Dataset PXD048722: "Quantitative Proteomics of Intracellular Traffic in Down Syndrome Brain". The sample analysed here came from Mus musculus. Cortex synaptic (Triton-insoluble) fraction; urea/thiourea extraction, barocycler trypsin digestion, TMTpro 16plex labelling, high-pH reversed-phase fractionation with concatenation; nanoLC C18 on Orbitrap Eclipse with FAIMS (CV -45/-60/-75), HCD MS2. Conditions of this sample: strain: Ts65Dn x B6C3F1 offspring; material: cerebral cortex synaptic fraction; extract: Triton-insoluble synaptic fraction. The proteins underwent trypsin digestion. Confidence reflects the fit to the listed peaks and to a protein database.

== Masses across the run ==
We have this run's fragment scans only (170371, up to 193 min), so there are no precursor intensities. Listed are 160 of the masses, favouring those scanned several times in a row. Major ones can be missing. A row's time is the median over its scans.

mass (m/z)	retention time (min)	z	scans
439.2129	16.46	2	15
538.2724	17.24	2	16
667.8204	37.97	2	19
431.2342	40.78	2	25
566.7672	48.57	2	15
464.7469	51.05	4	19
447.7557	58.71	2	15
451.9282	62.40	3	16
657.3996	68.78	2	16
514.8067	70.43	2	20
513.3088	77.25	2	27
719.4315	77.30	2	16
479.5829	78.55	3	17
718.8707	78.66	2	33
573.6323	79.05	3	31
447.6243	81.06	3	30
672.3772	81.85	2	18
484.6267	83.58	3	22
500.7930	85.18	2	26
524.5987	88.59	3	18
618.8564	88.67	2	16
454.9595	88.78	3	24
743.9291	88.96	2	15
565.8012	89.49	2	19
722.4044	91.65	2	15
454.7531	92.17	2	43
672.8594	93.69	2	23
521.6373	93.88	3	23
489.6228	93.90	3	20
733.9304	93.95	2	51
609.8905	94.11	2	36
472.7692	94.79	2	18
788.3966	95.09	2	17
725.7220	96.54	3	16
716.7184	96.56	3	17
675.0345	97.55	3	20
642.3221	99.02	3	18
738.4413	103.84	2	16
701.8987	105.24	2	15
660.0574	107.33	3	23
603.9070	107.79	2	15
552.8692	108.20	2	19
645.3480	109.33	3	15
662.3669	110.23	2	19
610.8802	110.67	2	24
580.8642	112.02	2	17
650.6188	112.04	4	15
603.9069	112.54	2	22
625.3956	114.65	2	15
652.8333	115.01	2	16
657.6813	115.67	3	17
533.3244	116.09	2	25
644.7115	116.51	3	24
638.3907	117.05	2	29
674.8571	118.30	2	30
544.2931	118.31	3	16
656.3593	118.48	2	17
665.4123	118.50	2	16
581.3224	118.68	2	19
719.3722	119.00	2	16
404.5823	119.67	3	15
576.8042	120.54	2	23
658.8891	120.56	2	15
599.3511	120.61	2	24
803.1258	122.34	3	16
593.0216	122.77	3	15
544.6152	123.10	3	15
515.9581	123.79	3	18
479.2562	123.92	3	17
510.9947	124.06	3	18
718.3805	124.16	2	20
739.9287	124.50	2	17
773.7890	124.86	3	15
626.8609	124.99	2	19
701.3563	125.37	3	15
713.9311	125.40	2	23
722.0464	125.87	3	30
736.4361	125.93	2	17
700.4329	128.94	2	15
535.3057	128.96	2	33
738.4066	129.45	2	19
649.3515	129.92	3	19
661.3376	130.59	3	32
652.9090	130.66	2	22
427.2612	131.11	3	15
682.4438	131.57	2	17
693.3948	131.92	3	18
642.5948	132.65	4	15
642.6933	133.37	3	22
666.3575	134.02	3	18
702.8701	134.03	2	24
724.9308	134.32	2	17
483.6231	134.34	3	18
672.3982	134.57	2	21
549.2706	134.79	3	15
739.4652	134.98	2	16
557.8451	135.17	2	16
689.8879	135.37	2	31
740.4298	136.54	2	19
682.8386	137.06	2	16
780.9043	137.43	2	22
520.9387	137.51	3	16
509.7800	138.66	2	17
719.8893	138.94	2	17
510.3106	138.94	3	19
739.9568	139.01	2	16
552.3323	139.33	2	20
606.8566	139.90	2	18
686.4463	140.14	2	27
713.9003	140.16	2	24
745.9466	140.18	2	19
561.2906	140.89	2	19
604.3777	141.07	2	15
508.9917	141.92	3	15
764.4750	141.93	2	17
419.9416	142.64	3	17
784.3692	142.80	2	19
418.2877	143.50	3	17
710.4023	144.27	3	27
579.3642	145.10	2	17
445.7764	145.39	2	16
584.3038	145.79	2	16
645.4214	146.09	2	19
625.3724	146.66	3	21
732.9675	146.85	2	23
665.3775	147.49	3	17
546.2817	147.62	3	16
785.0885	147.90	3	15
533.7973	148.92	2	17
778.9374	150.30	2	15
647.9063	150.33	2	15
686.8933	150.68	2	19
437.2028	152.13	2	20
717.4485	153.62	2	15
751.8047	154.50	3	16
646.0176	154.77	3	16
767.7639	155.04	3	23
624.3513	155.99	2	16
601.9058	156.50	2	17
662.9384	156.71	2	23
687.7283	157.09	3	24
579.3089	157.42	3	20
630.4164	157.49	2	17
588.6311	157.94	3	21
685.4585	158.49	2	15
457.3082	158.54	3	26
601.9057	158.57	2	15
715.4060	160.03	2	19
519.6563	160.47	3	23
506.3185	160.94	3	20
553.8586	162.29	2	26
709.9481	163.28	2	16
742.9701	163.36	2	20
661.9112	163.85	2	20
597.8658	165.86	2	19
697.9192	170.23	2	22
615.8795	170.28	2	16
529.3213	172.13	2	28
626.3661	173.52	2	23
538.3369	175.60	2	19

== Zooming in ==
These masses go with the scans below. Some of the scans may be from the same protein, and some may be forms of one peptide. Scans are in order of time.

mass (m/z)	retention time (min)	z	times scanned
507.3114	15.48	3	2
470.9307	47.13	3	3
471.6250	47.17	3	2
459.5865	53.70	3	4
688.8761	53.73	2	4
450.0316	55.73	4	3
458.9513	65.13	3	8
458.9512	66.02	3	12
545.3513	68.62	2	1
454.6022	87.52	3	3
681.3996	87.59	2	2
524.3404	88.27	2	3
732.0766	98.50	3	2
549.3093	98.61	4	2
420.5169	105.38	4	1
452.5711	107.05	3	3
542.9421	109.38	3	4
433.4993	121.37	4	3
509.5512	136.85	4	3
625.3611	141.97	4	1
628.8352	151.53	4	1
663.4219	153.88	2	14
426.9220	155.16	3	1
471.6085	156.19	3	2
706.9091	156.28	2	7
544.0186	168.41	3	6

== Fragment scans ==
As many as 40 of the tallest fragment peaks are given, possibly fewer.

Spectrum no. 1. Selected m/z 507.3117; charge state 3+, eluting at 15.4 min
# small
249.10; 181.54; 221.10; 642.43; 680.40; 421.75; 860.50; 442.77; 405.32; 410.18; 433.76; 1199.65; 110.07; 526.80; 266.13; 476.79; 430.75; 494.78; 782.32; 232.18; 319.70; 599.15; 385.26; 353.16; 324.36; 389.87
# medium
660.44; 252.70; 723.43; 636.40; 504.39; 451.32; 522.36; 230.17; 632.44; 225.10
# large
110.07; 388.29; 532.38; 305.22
Ion assignments:
m/z 110.07: immonium H
m/z 532.38: b2
m/z 305.22: intact tag
m/z 660.44: b3
m/z 723.43: y4
m/z 636.40: y3
m/z 504.39: a2
m/z 451.32: y1
m/z 522.36: y2
m/z 632.44: a3
m/z 225.10: internal HS
m/z 642.43: b3-H2O
m/z 421.75: y5-H2O++
m/z 860.50: y5
m/z 442.77: b5++
m/z 405.32: a1
m/z 410.18: internal HSNA
m/z 433.76: b5-H2O++
m/z 526.80: b7-NH3++
m/z 266.13: internal QH
m/z 430.75: y5++
m/z 494.78: y6++
m/z 353.16: internal QHS
Top candidate: K[TMTpro]VQHSNAK[TMTpro], fairly high, 85% / [TMTpro]-KVQHSNAK[TMTpro], very low, 10%
The peaks do not settle the modification site.
Protein: AP-2 complex subunit alpha-1 (Ap2a1, P17426) (or a close relative)

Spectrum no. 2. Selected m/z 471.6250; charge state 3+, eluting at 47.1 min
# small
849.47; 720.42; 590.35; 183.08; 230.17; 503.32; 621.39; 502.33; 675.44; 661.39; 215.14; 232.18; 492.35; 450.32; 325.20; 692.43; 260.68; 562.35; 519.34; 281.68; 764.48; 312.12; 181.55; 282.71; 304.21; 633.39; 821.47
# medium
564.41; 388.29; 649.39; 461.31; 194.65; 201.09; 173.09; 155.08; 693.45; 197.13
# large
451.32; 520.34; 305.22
Ion assignments:
m/z 451.32: y1
m/z 520.34: b2
m/z 305.22: intact tag
m/z 564.41: y2
m/z 649.39: b3
m/z 201.09: internal EA
m/z 173.09: internal EA-CO
m/z 693.45: y3
m/z 849.47: b5
m/z 720.42: b4
m/z 183.08: internal EA-H2O
m/z 503.32: b2-NH3
m/z 621.39: a3
m/z 502.33: b2-H2O
m/z 675.44: y3-H2O
m/z 492.35: a2
m/z 325.20: b3++
m/z 692.43: a4
m/z 260.68: b2++
m/z 562.35: internal K[TMTpro]E
m/z 764.48: y4
m/z 282.71: y2++
m/z 633.39: internal K[TMTpro]EA
m/z 821.47: a5
Top candidate: SK[TMTpro]EAEIK[TMTpro], fairly high, 95%
Protein: AP-2 complex subunit alpha-1 (Ap2a1, P17426) (or a close relative)

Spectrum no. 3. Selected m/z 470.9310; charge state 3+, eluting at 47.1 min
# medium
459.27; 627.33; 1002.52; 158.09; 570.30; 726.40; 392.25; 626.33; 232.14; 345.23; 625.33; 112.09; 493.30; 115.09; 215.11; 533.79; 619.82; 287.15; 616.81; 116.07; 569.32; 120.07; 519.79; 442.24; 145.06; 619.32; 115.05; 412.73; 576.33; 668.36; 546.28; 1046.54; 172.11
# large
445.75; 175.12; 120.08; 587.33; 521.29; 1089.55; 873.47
Ion assignments:
m/z 445.75: y7++
m/z 175.12: y1
m/z 120.08: immonium F
m/z 587.33: y5
m/z 521.29: b2
m/z 873.47: y7-NH3
m/z 459.27: y4
m/z 1002.52: y8-NH3
m/z 158.09: y1-NH3
m/z 570.30: y5-NH3
m/z 726.40: y6-NH3
m/z 392.25: b1
m/z 232.14: y2
m/z 345.23: y3
m/z 112.09: immonium R-NH3
m/z 493.30: a2
m/z 215.11: y2-NH3
m/z 533.79: b6++
m/z 442.24: y4-NH3
m/z 412.73: b4++
m/z 668.36: b3
m/z 546.28: internal FRQN
Top candidate: [TMTpro]-SEFRQNLGR, high, 99%
Protein: AP-2 complex subunit alpha-1 (Ap2a1, P17426) (or a close relative)

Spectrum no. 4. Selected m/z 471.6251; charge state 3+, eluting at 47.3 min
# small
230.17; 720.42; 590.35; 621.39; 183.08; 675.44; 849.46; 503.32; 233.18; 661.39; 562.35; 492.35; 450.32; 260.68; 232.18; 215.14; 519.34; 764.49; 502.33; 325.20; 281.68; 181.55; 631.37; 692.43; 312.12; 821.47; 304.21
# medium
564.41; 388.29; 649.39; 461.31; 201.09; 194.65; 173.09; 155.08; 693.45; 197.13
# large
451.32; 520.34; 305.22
Same precursor as scan 2 and at about the same time. The peaks in common include scan 2's b3, b3++, b4, b5, y1, y2, y3 and y4.
Ion assignments:
m/z 451.32: y1
m/z 520.34: b2
m/z 305.22: intact tag
m/z 564.41: y2
m/z 649.39: b3
m/z 201.09: internal EA
m/z 173.09: internal EA-CO
m/z 693.45: y3
m/z 720.42: b4
m/z 621.39: a3
m/z 183.08: internal EA-H2O
m/z 675.44: y3-H2O
m/z 849.46: b5
m/z 503.32: b2-NH3
m/z 562.35: internal K[TMTpro]E
m/z 492.35: a2
m/z 260.68: b2++
m/z 764.49: y4
m/z 502.33: b2-H2O
m/z 325.20: b3++
m/z 631.37: b3-H2O
m/z 692.43: a4
m/z 821.47: a5
Top candidate: SK[TMTpro]EAEIK[TMTpro], high, 98%
Protein: AP-2 complex subunit alpha-1 (Ap2a1, P17426) (or a close relative)

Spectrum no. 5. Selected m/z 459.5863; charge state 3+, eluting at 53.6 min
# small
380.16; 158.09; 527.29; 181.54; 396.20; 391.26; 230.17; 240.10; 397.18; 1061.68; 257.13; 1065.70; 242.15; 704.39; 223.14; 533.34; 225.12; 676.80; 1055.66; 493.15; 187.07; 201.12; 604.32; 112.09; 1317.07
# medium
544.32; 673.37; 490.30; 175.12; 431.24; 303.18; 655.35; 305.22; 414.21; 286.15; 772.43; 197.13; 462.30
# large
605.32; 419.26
Ion assignments:
m/z 605.32: b3
m/z 419.26: b1
m/z 544.32: y4
m/z 673.37: y5
m/z 490.30: b2
m/z 175.12: y1
m/z 431.24: y3
m/z 303.18: y2
m/z 655.35: y5-H2O
m/z 305.22: intact tag
m/z 414.21: y3-NH3
m/z 286.15: y2-NH3
m/z 772.43: y6
m/z 462.30: a2
m/z 158.09: y1-NH3
m/z 527.29: y4-NH3
m/z 391.26: a1
m/z 257.13: internal QQ
m/z 242.15: internal LQ
m/z 704.39: b4
m/z 187.07: internal AD
m/z 112.09: immonium R-NH3
Top candidate: [TMTpro]-NADVELQQR, high, 99%
Protein: AP-2 complex subunit alpha-1 (Ap2a1, P17426) (or a close relative)

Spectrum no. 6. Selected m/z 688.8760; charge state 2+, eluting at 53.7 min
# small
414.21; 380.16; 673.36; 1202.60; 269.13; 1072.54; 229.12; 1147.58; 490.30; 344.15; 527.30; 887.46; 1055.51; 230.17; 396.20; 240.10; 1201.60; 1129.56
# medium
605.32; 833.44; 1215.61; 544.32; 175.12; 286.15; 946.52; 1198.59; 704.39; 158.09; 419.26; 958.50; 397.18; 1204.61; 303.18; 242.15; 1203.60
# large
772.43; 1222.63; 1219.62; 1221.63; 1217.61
Same neutral mass as scan 5, in a different charge state and at about the same time. Recurring here: that scan's b2, b3, b4, y1, y2, y4, y5 and y6.
Ion assignments:
m/z 772.43: y6
m/z 605.32: b3
m/z 833.44: b5
m/z 544.32: y4
m/z 175.12: y1
m/z 286.15: y2-NH3
m/z 946.52: b6
m/z 704.39: b4
m/z 158.09: y1-NH3
m/z 419.26: b1
m/z 958.50: y8
m/z 303.18: y2
m/z 242.15: internal LQ
m/z 414.21: y3-NH3
m/z 673.36: y5
m/z 229.12: internal VE
m/z 490.30: b2
m/z 344.15: internal DVE
m/z 527.30: y4-NH3
m/z 887.46: y7
Top candidate: [TMTpro]-NADVELQQR, high, 99%
Protein: AP-2 complex subunit alpha-1 (Ap2a1, P17426) (or a close relative)

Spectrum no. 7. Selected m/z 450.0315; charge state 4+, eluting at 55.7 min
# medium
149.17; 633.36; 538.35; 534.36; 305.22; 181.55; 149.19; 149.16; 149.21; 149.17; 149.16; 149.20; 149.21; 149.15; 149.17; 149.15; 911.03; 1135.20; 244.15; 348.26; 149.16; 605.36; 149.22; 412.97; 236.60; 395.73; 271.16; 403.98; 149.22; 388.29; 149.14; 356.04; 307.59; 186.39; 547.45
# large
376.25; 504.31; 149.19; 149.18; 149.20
Ion assignments:
m/z 376.25: b1
m/z 504.31: b2
m/z 633.36: b3
m/z 538.35: y2
m/z 534.36: y4++
m/z 305.22: intact tag
m/z 348.26: a1
m/z 605.36: a3
Top candidate: [TMTpro]-AQEPPK[TMTpro]SK[TMTpro], high, 99%
Protein: AP-2 complex subunit alpha-1 (Ap2a1, P17426) (or a close relative)

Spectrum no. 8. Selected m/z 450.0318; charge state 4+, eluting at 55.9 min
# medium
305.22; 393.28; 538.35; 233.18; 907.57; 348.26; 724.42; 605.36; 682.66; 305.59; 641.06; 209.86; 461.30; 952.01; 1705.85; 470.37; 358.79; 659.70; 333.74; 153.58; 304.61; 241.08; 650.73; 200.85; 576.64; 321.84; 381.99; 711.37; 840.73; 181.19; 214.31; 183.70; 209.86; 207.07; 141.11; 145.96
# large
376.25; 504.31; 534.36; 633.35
The same precursor as scan 7 and at about the same time. Recurring here: that scan's b1, b2, b3, y2 and y4++.
Ion assignments:
m/z 376.25: b1
m/z 504.31: b2
m/z 534.36: y4++
m/z 633.35: b3
m/z 305.22: intact tag
m/z 538.35: y2
m/z 348.26: a1
m/z 605.36: a3
Top candidate: [TMTpro]-AQEPPK[TMTpro]SK[TMTpro], high, 98%
Protein: AP-2 complex subunit alpha-1 (Ap2a1, P17426) (or a close relative)

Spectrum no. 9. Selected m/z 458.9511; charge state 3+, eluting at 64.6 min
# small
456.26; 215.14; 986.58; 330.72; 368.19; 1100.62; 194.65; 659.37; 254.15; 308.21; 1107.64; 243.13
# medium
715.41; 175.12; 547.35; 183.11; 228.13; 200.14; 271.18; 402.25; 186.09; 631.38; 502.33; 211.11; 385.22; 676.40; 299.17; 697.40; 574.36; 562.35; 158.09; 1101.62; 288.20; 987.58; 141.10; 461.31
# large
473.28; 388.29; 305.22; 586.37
Ion assignments:
m/z 473.28: y4
m/z 305.22: intact tag
m/z 586.37: y5
m/z 715.41: y6
m/z 175.12: y1
m/z 547.35: internal NK[TMTpro]
m/z 228.13: b2
m/z 200.14: a2
m/z 271.18: y2-NH3
m/z 402.25: y3
m/z 186.09: internal AN
m/z 631.38: y8++
m/z 211.11: b2-NH3
m/z 385.22: y3-NH3
m/z 676.40: internal NK[TMTpro]E
m/z 299.17: internal LAN
m/z 697.40: y6-H2O
m/z 574.36: y7++
m/z 562.35: internal K[TMTpro]E
m/z 158.09: y1-NH3
m/z 288.20: y2
m/z 456.26: y4-NH3
m/z 215.14: internal EL-CO
m/z 330.72: b3++
m/z 243.13: internal EL
Top candidate: INK[TMTpro]ELANIR, high, 99%
Protein: AP-2 complex subunit alpha-1 (Ap2a1, P17426) (or a close relative)

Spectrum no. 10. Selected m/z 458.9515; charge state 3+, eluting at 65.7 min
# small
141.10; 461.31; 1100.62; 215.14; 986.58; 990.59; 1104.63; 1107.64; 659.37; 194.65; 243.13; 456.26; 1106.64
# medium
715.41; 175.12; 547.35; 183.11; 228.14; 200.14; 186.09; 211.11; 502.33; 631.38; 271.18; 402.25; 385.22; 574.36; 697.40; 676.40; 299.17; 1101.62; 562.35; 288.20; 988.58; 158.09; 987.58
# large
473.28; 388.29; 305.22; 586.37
Same precursor as scan 9. Recurring here: scan 9's y1, y2, y3, y4, y5, y6, y7++ and y8++.
Ion assignments:
m/z 473.28: y4
m/z 305.22: intact tag
m/z 586.37: y5
m/z 715.41: y6
m/z 175.12: y1
m/z 547.35: internal NK[TMTpro]
m/z 228.14: b2
m/z 200.14: a2
m/z 186.09: internal AN
m/z 211.11: b2-NH3
m/z 631.38: y8++
m/z 271.18: y2-NH3
m/z 402.25: y3
m/z 385.22: y3-NH3
m/z 574.36: y7++
m/z 697.40: y6-H2O
m/z 676.40: internal NK[TMTpro]E
m/z 299.17: internal LAN
m/z 562.35: internal K[TMTpro]E
m/z 288.20: y2
m/z 158.09: y1-NH3
m/z 215.14: internal EL-CO
m/z 243.13: internal EL
m/z 456.26: y4-NH3
Top candidate: INK[TMTpro]ELANIR, high, 99%
Protein: AP-2 complex subunit alpha-1 (Ap2a1, P17426) (or a close relative)

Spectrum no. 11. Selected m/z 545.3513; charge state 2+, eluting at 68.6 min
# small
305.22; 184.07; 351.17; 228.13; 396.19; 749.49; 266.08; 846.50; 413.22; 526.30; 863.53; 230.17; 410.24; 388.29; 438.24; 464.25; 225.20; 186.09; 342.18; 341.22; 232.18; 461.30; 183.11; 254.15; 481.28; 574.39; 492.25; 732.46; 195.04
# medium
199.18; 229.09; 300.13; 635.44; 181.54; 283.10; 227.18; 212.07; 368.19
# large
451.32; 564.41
Ion assignments:
m/z 451.32: y1
m/z 564.41: y2
m/z 199.18: a2
m/z 229.09: internal NN
m/z 300.13: internal NNA
m/z 635.44: y3
m/z 227.18: b2
m/z 305.22: intact tag
m/z 228.13: internal IN
m/z 749.49: y4
m/z 846.50: y5-NH3
m/z 413.22: internal INNA
m/z 526.30: b5
m/z 863.53: y5
m/z 438.24: b4-NH3
m/z 186.09: internal NA
m/z 342.18: internal INN
m/z 341.22: b3
m/z 732.46: y4-NH3
Top candidate: LINNAIK[TMTpro], high, 98%
Protein: AP-2 complex subunit alpha-1 (Ap2a1, P17426) (or a close relative)

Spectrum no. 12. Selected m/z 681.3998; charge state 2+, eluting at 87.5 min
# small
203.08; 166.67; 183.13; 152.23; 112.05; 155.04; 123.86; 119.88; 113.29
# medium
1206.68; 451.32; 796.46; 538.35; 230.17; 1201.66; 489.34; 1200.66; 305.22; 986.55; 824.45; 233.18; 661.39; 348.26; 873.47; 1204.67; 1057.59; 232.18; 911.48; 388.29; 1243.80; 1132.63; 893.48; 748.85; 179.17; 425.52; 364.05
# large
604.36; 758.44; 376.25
Ion assignments:
m/z 604.36: b3
m/z 758.44: y4
m/z 376.25: b1
m/z 451.32: y1
m/z 796.46: a5
m/z 538.35: y2
m/z 489.34: b2
m/z 305.22: intact tag
m/z 986.55: y6
m/z 824.45: b5
m/z 661.39: b4
m/z 348.26: a1
m/z 873.47: y5
m/z 911.48: b6
m/z 893.48: b6-H2O
Top candidate: [TMTpro]-ALDGYSK[TMTpro], high, 99%
Protein: AP-2 complex subunit alpha-1 (Ap2a1, P17426) (or a close relative)

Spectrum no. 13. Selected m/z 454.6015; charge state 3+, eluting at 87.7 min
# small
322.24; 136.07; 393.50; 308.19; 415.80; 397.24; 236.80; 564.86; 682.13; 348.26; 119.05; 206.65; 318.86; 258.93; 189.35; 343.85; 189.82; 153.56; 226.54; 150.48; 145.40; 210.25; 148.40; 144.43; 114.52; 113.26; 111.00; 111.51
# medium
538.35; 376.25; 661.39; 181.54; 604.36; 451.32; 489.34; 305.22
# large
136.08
Same neutral mass as scan 12, in a different charge state and at about the same time. Shared peaks include scan 12's b1, b2, b3, b4, y1 and y2.
Ion assignments:
m/z 136.08: immonium Y
m/z 538.35: y2
m/z 376.25: b1
m/z 661.39: b4
m/z 604.36: b3
m/z 451.32: y1
m/z 489.34: b2
m/z 305.22: intact tag
m/z 348.26: a1
Top candidate: [TMTpro]-ALDGYSK[TMTpro], high, 99%
Protein: AP-2 complex subunit alpha-1 (Ap2a1, P17426) (or a close relative)

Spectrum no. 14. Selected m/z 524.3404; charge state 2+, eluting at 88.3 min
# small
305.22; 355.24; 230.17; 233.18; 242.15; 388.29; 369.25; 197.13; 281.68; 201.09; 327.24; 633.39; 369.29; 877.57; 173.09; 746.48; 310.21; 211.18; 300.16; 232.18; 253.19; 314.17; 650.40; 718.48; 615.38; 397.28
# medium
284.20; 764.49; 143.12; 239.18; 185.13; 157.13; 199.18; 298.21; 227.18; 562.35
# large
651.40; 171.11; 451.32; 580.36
Ion assignments:
m/z 651.40: y3
m/z 171.11: b2
m/z 451.32: y1
m/z 580.36: y2
m/z 284.20: b3
m/z 764.49: y4
m/z 143.12: a2
m/z 185.13: internal AI
m/z 157.13: internal AI-CO
m/z 199.18: internal IL-CO
m/z 298.21: internal AIL
m/z 227.18: internal IL
m/z 562.35: y2-H2O
m/z 305.22: intact tag
m/z 369.25: internal AILA
m/z 201.09: internal AE
m/z 633.39: y3-H2O
m/z 369.29: a4
m/z 877.57: y5
m/z 173.09: internal AE-CO
m/z 746.48: y4-H2O
m/z 314.17: internal LAE
m/z 397.28: b4
Top candidate: VAILAEK[TMTpro], high, 98%
Protein: AP-2 complex subunit alpha-1 (Ap2a1, P17426) (or a close relative)

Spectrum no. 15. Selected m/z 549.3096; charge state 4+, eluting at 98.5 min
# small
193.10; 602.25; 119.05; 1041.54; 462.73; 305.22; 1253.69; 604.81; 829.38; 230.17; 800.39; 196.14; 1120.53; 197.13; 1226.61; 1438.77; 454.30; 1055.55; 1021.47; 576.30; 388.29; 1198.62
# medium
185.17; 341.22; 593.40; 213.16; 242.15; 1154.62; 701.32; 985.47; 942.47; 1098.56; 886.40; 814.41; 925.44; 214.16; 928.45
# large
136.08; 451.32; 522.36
Ion assignments:
m/z 136.08: immonium Y
m/z 451.32: y1
m/z 522.36: y2
m/z 185.17: a2
m/z 341.22: b3
m/z 593.40: y3
m/z 213.16: b2
m/z 242.15: internal LQ
m/z 1154.62: b10
m/z 214.16: internal LQ-CO
m/z 305.22: intact tag
m/z 1253.69: b11
m/z 1438.77: b13
m/z 454.30: b4
Top candidate: VLQIVTNRDDVQGYAAK[TMTpro], high, 99%
Protein: AP-2 complex subunit alpha-1 (Ap2a1, P17426)

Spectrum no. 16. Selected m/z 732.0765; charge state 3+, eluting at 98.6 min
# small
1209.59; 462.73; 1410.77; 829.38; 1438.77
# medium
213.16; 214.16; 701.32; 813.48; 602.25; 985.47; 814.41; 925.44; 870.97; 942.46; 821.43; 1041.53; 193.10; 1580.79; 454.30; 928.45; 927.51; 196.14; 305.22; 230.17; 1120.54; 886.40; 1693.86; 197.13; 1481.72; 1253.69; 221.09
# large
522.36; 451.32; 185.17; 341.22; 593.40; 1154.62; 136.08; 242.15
Same neutral mass as scan 15, at another charge and at about the same time. Shared peaks include scan 15's b3, b4, b10, b11, b13, y1, y2 and y3.
Ion assignments:
m/z 522.36: y2
m/z 451.32: y1
m/z 185.17: a2
m/z 341.22: b3
m/z 593.40: y3
m/z 1154.62: b10
m/z 136.08: immonium Y
m/z 242.15: internal LQ
m/z 213.16: b2
m/z 214.16: internal LQ-CO
m/z 813.48: y5
m/z 870.97: y13++
m/z 821.43: y12++
m/z 193.10: internal GY-CO
m/z 454.30: b4
m/z 927.51: y14++
m/z 305.22: intact tag
m/z 1253.69: b11
m/z 221.09: internal GY
m/z 1410.77: a13
m/z 1438.77: b13
Top candidate: VLQIVTNRDDVQGYAAK[TMTpro], high, 99%
Protein: AP-2 complex subunit alpha-1 (Ap2a1, P17426)

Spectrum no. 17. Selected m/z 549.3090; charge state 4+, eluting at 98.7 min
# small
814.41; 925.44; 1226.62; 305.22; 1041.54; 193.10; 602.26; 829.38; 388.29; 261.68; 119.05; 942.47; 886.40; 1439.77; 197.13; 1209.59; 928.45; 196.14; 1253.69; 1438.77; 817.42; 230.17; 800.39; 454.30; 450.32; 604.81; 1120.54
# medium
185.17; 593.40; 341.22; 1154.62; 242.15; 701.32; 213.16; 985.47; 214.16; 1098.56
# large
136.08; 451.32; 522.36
Same neutral mass as scan 16, at another charge and at about the same time. Recurring here: scan 16's b3, b4, b10, b11, b13, y1, y2 and y3.
Ion assignments:
m/z 136.08: immonium Y
m/z 451.32: y1
m/z 522.36: y2
m/z 185.17: a2
m/z 593.40: y3
m/z 341.22: b3
m/z 1154.62: b10
m/z 242.15: internal LQ
m/z 213.16: b2
m/z 214.16: internal LQ-CO
m/z 305.22: intact tag
m/z 261.68: y2++
m/z 1439.77: b13 M+1
m/z 1253.69: b11
m/z 1438.77: b13
m/z 454.30: b4
Top candidate: VLQIVTNRDDVQGYAAK[TMTpro], high, 99%
Protein: AP-2 complex subunit alpha-1 (Ap2a1, P17426)

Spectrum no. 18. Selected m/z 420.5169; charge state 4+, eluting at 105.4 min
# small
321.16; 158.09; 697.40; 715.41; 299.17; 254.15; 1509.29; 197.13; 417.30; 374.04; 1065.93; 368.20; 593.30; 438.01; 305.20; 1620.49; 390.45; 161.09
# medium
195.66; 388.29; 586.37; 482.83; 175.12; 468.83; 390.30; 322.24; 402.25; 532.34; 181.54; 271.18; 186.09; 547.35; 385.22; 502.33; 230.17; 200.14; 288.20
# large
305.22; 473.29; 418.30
Relative to scan 10, the neutral mass is about 304.21 Da heavier. The peaks in common include scan 10's y1, y2, y3, y4, y5 and y6. Shifted by that mass: that scan's b2 to 532.34.
Ion assignments:
m/z 305.22: intact tag
m/z 473.29: y4
m/z 418.30: b1
m/z 586.37: y5
m/z 482.83: b3++
m/z 175.12: y1
m/z 390.30: a1
m/z 402.25: y3
m/z 532.34: b2
m/z 271.18: y2-NH3
m/z 186.09: internal AN
m/z 547.35: b4++
m/z 385.22: y3-NH3
m/z 288.20: y2
m/z 158.09: y1-NH3
m/z 697.40: y6-H2O
m/z 715.41: y6
m/z 299.17: internal LAN
Top candidate: [TMTpro]-INK[TMTpro]ELANIR, high, 99%
Protein: AP-2 complex subunit alpha-1 (Ap2a1, P17426) (or a close relative)

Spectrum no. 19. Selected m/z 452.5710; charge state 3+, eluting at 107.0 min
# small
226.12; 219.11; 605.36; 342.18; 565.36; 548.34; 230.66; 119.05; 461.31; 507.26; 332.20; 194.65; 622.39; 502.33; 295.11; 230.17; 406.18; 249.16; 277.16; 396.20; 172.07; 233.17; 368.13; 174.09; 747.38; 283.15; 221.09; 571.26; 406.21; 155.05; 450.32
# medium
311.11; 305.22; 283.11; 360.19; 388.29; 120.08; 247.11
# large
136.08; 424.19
Ion assignments:
m/z 136.08: immonium Y
m/z 424.19: b3
m/z 311.11: b2
m/z 305.22: intact tag
m/z 283.11: a2
m/z 360.19: b3-CH4SO
m/z 120.08: immonium F
m/z 247.11: b2-CH4SO
m/z 605.36: y3-NH3
m/z 565.36: y2
m/z 548.34: y2-NH3
m/z 507.26: b4-CH4SO
m/z 622.39: y3
m/z 406.18: b3-H2O
m/z 249.16: internal YL-CO
m/z 277.16: internal YL
m/z 396.20: a3
m/z 172.07: internal GN
m/z 221.09: internal YG
m/z 571.26: b4
Top candidate: M[Oxidation]YLFYGNK[TMTpro], high, 99%
Protein: AP-2 complex subunit alpha-1 (Ap2a1, P17426)

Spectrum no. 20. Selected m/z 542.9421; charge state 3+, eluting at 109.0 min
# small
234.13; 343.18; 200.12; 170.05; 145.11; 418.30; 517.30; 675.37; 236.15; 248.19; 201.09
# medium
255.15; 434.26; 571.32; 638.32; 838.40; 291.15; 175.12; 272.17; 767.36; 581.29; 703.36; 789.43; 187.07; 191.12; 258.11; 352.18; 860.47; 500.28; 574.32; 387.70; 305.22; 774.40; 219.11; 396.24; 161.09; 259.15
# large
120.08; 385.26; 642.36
Ion assignments:
m/z 120.08: immonium F
m/z 385.26: y3
m/z 642.36: y6
m/z 255.15: y2-NH3
m/z 434.26: b1
m/z 571.32: y5
m/z 638.32: b3
m/z 838.40: b5
m/z 175.12: y1
m/z 272.17: y2
m/z 767.36: b4
m/z 581.29: b2
m/z 703.36: b4-CH4SO
m/z 789.43: y7
m/z 187.07: internal GE
m/z 191.12: internal AF-CO
m/z 258.11: internal GEA
m/z 860.47: y8
m/z 500.28: y4
m/z 574.32: b3-CH4SO
m/z 305.22: intact tag
m/z 774.40: b5-CH4SO
m/z 219.11: internal AF
m/z 517.30: b2-CH4SO
m/z 201.09: internal EA
Top candidate: [TMTpro]-EM[Oxidation]GEAFAADIPR, high, 99%
Protein: AP-2 complex subunit alpha-1 (Ap2a1, P17426)

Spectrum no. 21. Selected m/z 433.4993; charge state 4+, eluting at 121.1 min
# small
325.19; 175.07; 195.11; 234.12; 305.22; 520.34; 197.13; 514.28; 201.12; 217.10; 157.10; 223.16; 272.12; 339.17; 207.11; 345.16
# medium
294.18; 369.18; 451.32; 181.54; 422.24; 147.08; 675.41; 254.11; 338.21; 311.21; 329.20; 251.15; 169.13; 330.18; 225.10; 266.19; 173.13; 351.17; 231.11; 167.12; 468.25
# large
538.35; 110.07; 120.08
Ion assignments:
m/z 538.35: y2
m/z 110.07: immonium H
m/z 120.08: immonium F
m/z 294.18: internal PPV
m/z 369.18: b4
m/z 451.32: y1
m/z 422.24: internal PPVQ
m/z 147.08: a2
m/z 675.41: y3
m/z 254.11: b3-H2O
m/z 338.21: y3++
m/z 329.20: y3-H2O++
m/z 251.15: internal LH
m/z 169.13: internal PV-CO
m/z 225.10: internal HS
m/z 173.13: internal SL-CO
m/z 351.17: b4-H2O
m/z 167.12: internal PP-CO
m/z 468.25: b5
m/z 325.19: internal PVQ
m/z 175.07: b2
m/z 195.11: internal PP
m/z 305.22: intact tag
m/z 520.34: y2-H2O
m/z 197.13: internal PV
m/z 201.12: internal SL
m/z 223.16: internal LH-CO
m/z 272.12: b3
Top candidate: SSPPVQFSLLHSK[TMTpro], high, 99%
Protein: AP-2 complex subunit alpha-1 (Ap2a1, P17426)

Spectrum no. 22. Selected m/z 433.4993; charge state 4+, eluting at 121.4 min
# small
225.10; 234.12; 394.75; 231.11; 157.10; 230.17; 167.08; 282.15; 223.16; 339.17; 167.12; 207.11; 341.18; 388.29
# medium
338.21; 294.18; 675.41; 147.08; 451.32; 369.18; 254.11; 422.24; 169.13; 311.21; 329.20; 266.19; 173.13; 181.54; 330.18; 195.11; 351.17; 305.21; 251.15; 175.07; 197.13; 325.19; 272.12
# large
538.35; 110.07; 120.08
The same precursor as scan 21 and at about the same time. Shared peaks include that scan's b2, b3, b4, y1, y2, y3 and y3++.
Ion assignments:
m/z 538.35: y2
m/z 110.07: immonium H
m/z 120.08: immonium F
m/z 338.21: y3++
m/z 294.18: internal PPV
m/z 675.41: y3
m/z 147.08: a2
m/z 451.32: y1
m/z 369.18: b4
m/z 254.11: b3-H2O
m/z 422.24: internal PPVQ
m/z 169.13: internal PV-CO
m/z 329.20: y3-H2O++
m/z 195.11: internal PP
m/z 351.17: b4-H2O
m/z 305.21: intact tag
m/z 251.15: internal LH
m/z 175.07: b2
m/z 197.13: internal PV
m/z 325.19: internal PVQ
m/z 272.12: b3
m/z 225.10: internal HS
m/z 394.75: y4++
m/z 282.15: internal SPP
m/z 223.16: internal LH-CO
m/z 167.12: internal PP-CO
m/z 341.18: a4
Top candidate: SSPPVQFSLLHSK[TMTpro], high, 99%
Protein: AP-2 complex subunit alpha-1 (Ap2a1, P17426)

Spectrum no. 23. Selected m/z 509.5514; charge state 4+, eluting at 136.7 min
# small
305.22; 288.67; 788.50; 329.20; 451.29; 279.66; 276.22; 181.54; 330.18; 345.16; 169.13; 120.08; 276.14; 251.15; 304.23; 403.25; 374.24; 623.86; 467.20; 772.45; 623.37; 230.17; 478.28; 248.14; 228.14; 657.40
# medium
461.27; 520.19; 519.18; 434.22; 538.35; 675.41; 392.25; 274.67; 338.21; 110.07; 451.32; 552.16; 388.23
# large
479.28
Compared with scan 21, this peptide measures about 304.21 Da heavier. Recurring here: that scan's y1, y2, y3 and y3++. Moved by the same mass: scan 21's b2 to 479.28, b5 to 772.45.
Ion assignments:
m/z 479.28: b2
m/z 461.27: b2-H2O
m/z 538.35: y2
m/z 675.41: y3
m/z 392.25: b1
m/z 338.21: y3++
m/z 110.07: immonium H
m/z 451.32: y1
m/z 305.22: intact tag
m/z 788.50: y4
m/z 329.20: y3-H2O++
m/z 120.08: immonium F
m/z 276.14: internal QF
m/z 251.15: internal LH
m/z 623.86: y8-NH3++
m/z 772.45: b5
m/z 623.37: y8-H2O++
m/z 248.14: internal QF-CO
m/z 228.14: internal VQ
m/z 657.40: y3-H2O
Top candidate: [TMTpro]-SSPPVQFSLLHSK[TMTpro], high, 99%
Protein: AP-2 complex subunit alpha-1 (Ap2a1, P17426)

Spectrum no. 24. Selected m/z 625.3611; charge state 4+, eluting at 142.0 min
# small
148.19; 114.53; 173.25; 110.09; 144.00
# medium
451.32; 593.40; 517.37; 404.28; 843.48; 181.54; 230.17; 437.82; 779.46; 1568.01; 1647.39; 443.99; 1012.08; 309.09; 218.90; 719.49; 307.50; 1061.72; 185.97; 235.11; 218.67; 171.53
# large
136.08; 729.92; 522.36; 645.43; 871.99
Against scan 15, the neutral mass is about 304.21 Da heavier. Shared peaks include scan 15's y1, y2 and y3. Moved by the same mass: scan 15's b2 to 517.37, b3 to 645.43.
Ion assignments:
m/z 136.08: immonium Y
m/z 729.92: b10++
m/z 522.36: y2
m/z 645.43: b3
m/z 871.99: b13++
m/z 451.32: y1
m/z 593.40: y3
m/z 517.37: b2
m/z 404.28: b1
m/z 843.48: b12++
m/z 235.11: internal YA
Top candidate: [TMTpro]-VLQIVTNRDDVQGYAAK[TMTpro], high, 99%
Protein: AP-2 complex subunit alpha-1 (Ap2a1, P17426)

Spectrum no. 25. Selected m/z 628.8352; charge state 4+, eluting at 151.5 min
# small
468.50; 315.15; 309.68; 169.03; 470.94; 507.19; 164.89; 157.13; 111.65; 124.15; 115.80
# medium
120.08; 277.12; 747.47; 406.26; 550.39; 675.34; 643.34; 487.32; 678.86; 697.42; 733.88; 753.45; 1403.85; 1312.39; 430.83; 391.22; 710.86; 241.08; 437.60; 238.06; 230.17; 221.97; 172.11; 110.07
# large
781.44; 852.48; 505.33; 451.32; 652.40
Ion assignments:
m/z 781.44: b4
m/z 852.48: b5
m/z 505.33: b2
m/z 451.32: y1
m/z 652.40: b3
m/z 120.08: immonium F
m/z 277.12: internal FE
m/z 747.47: y4-CH4SO
m/z 406.26: b1
m/z 550.39: y2
m/z 487.32: b2-H2O
m/z 697.42: y3
m/z 753.45: a4
m/z 241.08: internal CH
m/z 110.07: immonium H
Top candidate: [TMTpro]-TVFEALQAPACHENM[Oxidation]VK[TMTpro], high, 99%
Protein: AP-2 complex subunit alpha-1 (Ap2a1, P17426)

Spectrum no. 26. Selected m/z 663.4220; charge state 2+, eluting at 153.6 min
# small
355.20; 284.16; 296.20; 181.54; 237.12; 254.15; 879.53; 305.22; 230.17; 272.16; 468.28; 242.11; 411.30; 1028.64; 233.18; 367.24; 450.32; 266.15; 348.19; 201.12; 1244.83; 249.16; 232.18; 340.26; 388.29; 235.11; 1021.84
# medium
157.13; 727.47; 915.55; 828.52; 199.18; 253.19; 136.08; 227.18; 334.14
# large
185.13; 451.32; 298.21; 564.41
Ion assignments:
m/z 185.13: b2
m/z 451.32: y1
m/z 298.21: b3
m/z 564.41: y2
m/z 157.13: a2
m/z 727.47: y3
m/z 915.55: y5
m/z 828.52: y4
m/z 199.18: internal LL-CO
m/z 136.08: immonium Y
m/z 227.18: internal LL
m/z 305.22: intact tag
m/z 411.30: b4
m/z 1028.64: y6
m/z 201.12: internal LS
m/z 340.26: internal LLL
Top candidate: ALLLSTYIK[TMTpro], high, 99%
Protein: AP-2 complex subunit alpha-1 (Ap2a1, P17426) (or a close relative)

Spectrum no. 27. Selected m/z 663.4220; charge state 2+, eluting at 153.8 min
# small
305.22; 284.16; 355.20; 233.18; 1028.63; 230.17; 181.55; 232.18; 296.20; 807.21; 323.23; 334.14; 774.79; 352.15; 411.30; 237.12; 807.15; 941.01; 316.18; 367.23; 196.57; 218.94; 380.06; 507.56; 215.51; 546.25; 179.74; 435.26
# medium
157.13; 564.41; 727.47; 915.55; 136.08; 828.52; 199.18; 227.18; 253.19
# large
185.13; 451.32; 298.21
Same precursor as scan 26 and at about the same time. Recurring here: that scan's b3, b4, y1, y2, y3, y4, y5 and y6.
Ion assignments:
m/z 185.13: b2
m/z 451.32: y1
m/z 298.21: b3
m/z 157.13: a2
m/z 564.41: y2
m/z 727.47: y3
m/z 915.55: y5
m/z 136.08: immonium Y
m/z 828.52: y4
m/z 199.18: internal LL-CO
m/z 227.18: internal LL
m/z 305.22: intact tag
m/z 1028.63: y6
m/z 334.14: internal STY-H2O
m/z 352.15: internal STY
m/z 411.30: b4
Top candidate: ALLLSTYIK[TMTpro], high, 99%
Protein: AP-2 complex subunit alpha-1 (Ap2a1, P17426) (or a close relative)

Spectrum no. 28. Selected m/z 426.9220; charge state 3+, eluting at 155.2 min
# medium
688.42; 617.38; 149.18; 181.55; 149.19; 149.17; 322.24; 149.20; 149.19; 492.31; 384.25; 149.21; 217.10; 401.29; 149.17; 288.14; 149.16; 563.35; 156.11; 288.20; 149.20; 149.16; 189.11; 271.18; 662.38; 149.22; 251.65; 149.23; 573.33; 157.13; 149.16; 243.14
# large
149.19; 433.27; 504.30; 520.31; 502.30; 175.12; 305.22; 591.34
Ion assignments:
m/z 433.27: b1
m/z 504.30: y4
m/z 520.31: b2
m/z 502.30: b2-H2O
m/z 175.12: y1
m/z 305.22: intact tag
m/z 591.34: b3
m/z 688.42: y6
m/z 617.38: y5
m/z 492.31: a2
m/z 217.10: internal LC
m/z 401.29: y3
m/z 288.14: internal ALC
m/z 563.35: a3
m/z 288.20: y2
m/z 189.11: internal LC-CO
m/z 271.18: y2-NH3
m/z 662.38: b4
m/z 573.33: b3-H2O
Top candidate: [TMTpro]-QSAALCLLR, high, 99%
Protein: AP-2 complex subunit alpha-1 (Ap2a1, P17426) (or a close relative)

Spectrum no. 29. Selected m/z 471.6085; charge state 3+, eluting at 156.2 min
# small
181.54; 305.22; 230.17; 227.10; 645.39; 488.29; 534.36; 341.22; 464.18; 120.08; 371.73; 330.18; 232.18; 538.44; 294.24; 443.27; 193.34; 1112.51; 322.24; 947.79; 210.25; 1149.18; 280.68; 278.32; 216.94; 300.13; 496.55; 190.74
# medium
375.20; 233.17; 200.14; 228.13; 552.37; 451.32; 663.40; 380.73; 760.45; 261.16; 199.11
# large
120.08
Ion assignments:
m/z 120.08: immonium F
m/z 375.20: b3
m/z 233.17: a2
m/z 200.14: internal IN-CO
m/z 228.13: internal IN
m/z 552.37: y2
m/z 451.32: y1
m/z 663.40: y3-H2O
m/z 380.73: y4-H2O++
m/z 760.45: y4-H2O
m/z 261.16: b2
m/z 199.11: internal PE-CO
m/z 305.22: intact tag
m/z 227.10: internal PE
m/z 488.29: b4
m/z 534.36: y2-H2O
m/z 341.22: internal INL
Top candidate: FINLFPETK[TMTpro], high, 99%
Protein: AP-2 complex subunit alpha-1 (Ap2a1, P17426)

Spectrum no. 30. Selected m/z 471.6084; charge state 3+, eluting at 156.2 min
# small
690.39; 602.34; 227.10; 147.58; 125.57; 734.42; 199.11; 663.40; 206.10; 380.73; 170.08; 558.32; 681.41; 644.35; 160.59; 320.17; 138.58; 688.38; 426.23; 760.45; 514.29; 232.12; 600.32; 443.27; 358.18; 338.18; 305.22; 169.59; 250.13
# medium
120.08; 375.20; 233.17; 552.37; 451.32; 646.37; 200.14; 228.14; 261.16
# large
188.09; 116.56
The same precursor as scan 29 and at about the same time. The peaks in common include scan 29's b2, b3, y1 and y2.
Ion assignments:
m/z 120.08: immonium F
m/z 375.20: b3
m/z 233.17: a2
m/z 552.37: y2
m/z 451.32: y1
m/z 261.16: b2
m/z 663.40: y3-H2O
m/z 380.73: y4-H2O++
m/z 681.41: y3
m/z 760.45: y4-H2O
m/z 358.18: b3-NH3
m/z 305.22: intact tag
Top candidate: FINLFPETK[TMTpro], high, 99%
Protein: AP-2 complex subunit alpha-1 (Ap2a1, P17426)

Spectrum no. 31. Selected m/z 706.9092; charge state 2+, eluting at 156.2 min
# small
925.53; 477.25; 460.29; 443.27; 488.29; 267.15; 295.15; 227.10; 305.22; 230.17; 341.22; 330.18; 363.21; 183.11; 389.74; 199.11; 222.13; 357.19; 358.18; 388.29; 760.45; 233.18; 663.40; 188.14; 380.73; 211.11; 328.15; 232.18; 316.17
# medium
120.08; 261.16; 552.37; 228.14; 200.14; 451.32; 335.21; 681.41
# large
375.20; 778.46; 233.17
The same neutral mass as scan 29, at another charge and at about the same time. Shared peaks include scan 29's b2, b3, b4, y1 and y2.
Ion assignments:
m/z 375.20: b3
m/z 778.46: y4
m/z 233.17: a2
m/z 120.08: immonium F
m/z 261.16: b2
m/z 552.37: y2
m/z 228.14: internal IN
m/z 200.14: internal IN-CO
m/z 451.32: y1
m/z 681.41: y3
m/z 925.53: y5
m/z 460.29: a4
m/z 488.29: b4
m/z 227.10: internal PE
m/z 305.22: intact tag
m/z 341.22: internal INL
m/z 389.74: y4++
m/z 199.11: internal PE-CO
m/z 357.19: b3-H2O
m/z 358.18: b3-NH3
m/z 760.45: y4-H2O
m/z 663.40: y3-H2O
m/z 380.73: y4-H2O++
m/z 328.15: internal PET
Top candidate: FINLFPETK[TMTpro], high, 99%
Protein: AP-2 complex subunit alpha-1 (Ap2a1, P17426)

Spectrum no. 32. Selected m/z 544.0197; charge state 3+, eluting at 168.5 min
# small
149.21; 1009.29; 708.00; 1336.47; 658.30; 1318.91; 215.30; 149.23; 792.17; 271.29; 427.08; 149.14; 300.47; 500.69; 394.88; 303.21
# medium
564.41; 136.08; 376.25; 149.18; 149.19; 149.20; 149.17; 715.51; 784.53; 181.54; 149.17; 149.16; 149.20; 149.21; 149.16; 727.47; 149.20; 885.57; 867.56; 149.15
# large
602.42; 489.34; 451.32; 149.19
Compared with scan 26, the neutral mass is about 304.21 Da heavier. Recurring here: scan 26's y1, y2 and y3. Moved by the same mass: that scan's b2 to 489.34, b3 to 602.42, b4 to 715.51.
Ion assignments:
m/z 602.42: b3
m/z 489.34: b2
m/z 451.32: y1
m/z 564.41: y2
m/z 136.08: immonium Y
m/z 376.25: b1
m/z 715.51: b4
m/z 784.53: b5-H2O
m/z 727.47: y3
m/z 885.57: b6-H2O
Top candidate: [TMTpro]-ALLLSTYIK[TMTpro], high, 99%
Protein: AP-2 complex subunit alpha-1 (Ap2a1, P17426) (or a close relative)

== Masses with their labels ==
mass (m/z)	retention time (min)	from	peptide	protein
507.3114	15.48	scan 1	K[TMTpro]VQHSNAK[TMTpro] (site uncertain)	Ap2a1 (or a close relative)
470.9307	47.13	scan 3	[TMTpro]-SEFRQNLGR	Ap2a1 (or a close relative)
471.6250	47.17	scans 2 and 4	SK[TMTpro]EAEIK[TMTpro]	Ap2a1 (or a close relative)
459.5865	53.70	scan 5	[TMTpro]-NADVELQQR	Ap2a1 (or a close relative)
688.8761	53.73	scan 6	[TMTpro]-NADVELQQR	Ap2a1 (or a close relative)
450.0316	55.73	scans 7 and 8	[TMTpro]-AQEPPK[TMTpro]SK[TMTpro]	Ap2a1 (or a close relative)
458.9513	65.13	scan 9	INK[TMTpro]ELANIR	Ap2a1 (or a close relative)
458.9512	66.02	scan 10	INK[TMTpro]ELANIR	Ap2a1 (or a close relative)
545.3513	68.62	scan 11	LINNAIK[TMTpro]	Ap2a1 (or a close relative)
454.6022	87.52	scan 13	[TMTpro]-ALDGYSK[TMTpro]	Ap2a1 (or a close relative)
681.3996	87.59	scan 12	[TMTpro]-ALDGYSK[TMTpro]	Ap2a1 (or a close relative)
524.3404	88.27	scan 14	VAILAEK[TMTpro]	Ap2a1 (or a close relative)
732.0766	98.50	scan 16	VLQIVTNRDDVQGYAAK[TMTpro]	Ap2a1
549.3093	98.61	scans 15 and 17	VLQIVTNRDDVQGYAAK[TMTpro]	Ap2a1
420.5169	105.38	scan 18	[TMTpro]-INK[TMTpro]ELANIR	Ap2a1 (or a close relative)
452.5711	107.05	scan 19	M[Oxidation]YLFYGNK[TMTpro]	Ap2a1
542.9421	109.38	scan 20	[TMTpro]-EM[Oxidation]GEAFAADIPR	Ap2a1
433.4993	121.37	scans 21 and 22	SSPPVQFSLLHSK[TMTpro]	Ap2a1
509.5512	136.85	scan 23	[TMTpro]-SSPPVQFSLLHSK[TMTpro]	Ap2a1
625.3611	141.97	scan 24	[TMTpro]-VLQIVTNRDDVQGYAAK[TMTpro]	Ap2a1
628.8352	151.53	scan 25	[TMTpro]-TVFEALQAPACHENM[Oxidation]VK[TMTpro]	Ap2a1
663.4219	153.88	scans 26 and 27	ALLLSTYIK[TMTpro]	Ap2a1 (or a close relative)
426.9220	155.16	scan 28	[TMTpro]-QSAALCLLR	Ap2a1 (or a close relative)
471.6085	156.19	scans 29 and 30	FINLFPETK[TMTpro]	Ap2a1
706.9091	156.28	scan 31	FINLFPETK[TMTpro]	Ap2a1
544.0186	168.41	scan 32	[TMTpro]-ALLLSTYIK[TMTpro]	Ap2a1 (or a close relative)

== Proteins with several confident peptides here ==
- Scans 1, 2, 3, 4, 5, 6, 7, 8, 9, 10, 11, 12, 13, 14, 15, 16, 17, 18, 19, 20, 21, 22, 23, 24, 25, 26, 27, 28, 29, 30, 31 and 32: 17 peptides of AP-2 complex subunit alpha-1 (Ap2a1, P17426). These scans cover residues 25-31, 33-41, 49-55, 111-117, 142-153, 166-174, 291-306, 428-434, 465-498, 517-529, 539-556, 571-579 and 767-783 of its 977 residues. 11 of the peptides could also come from a close relative.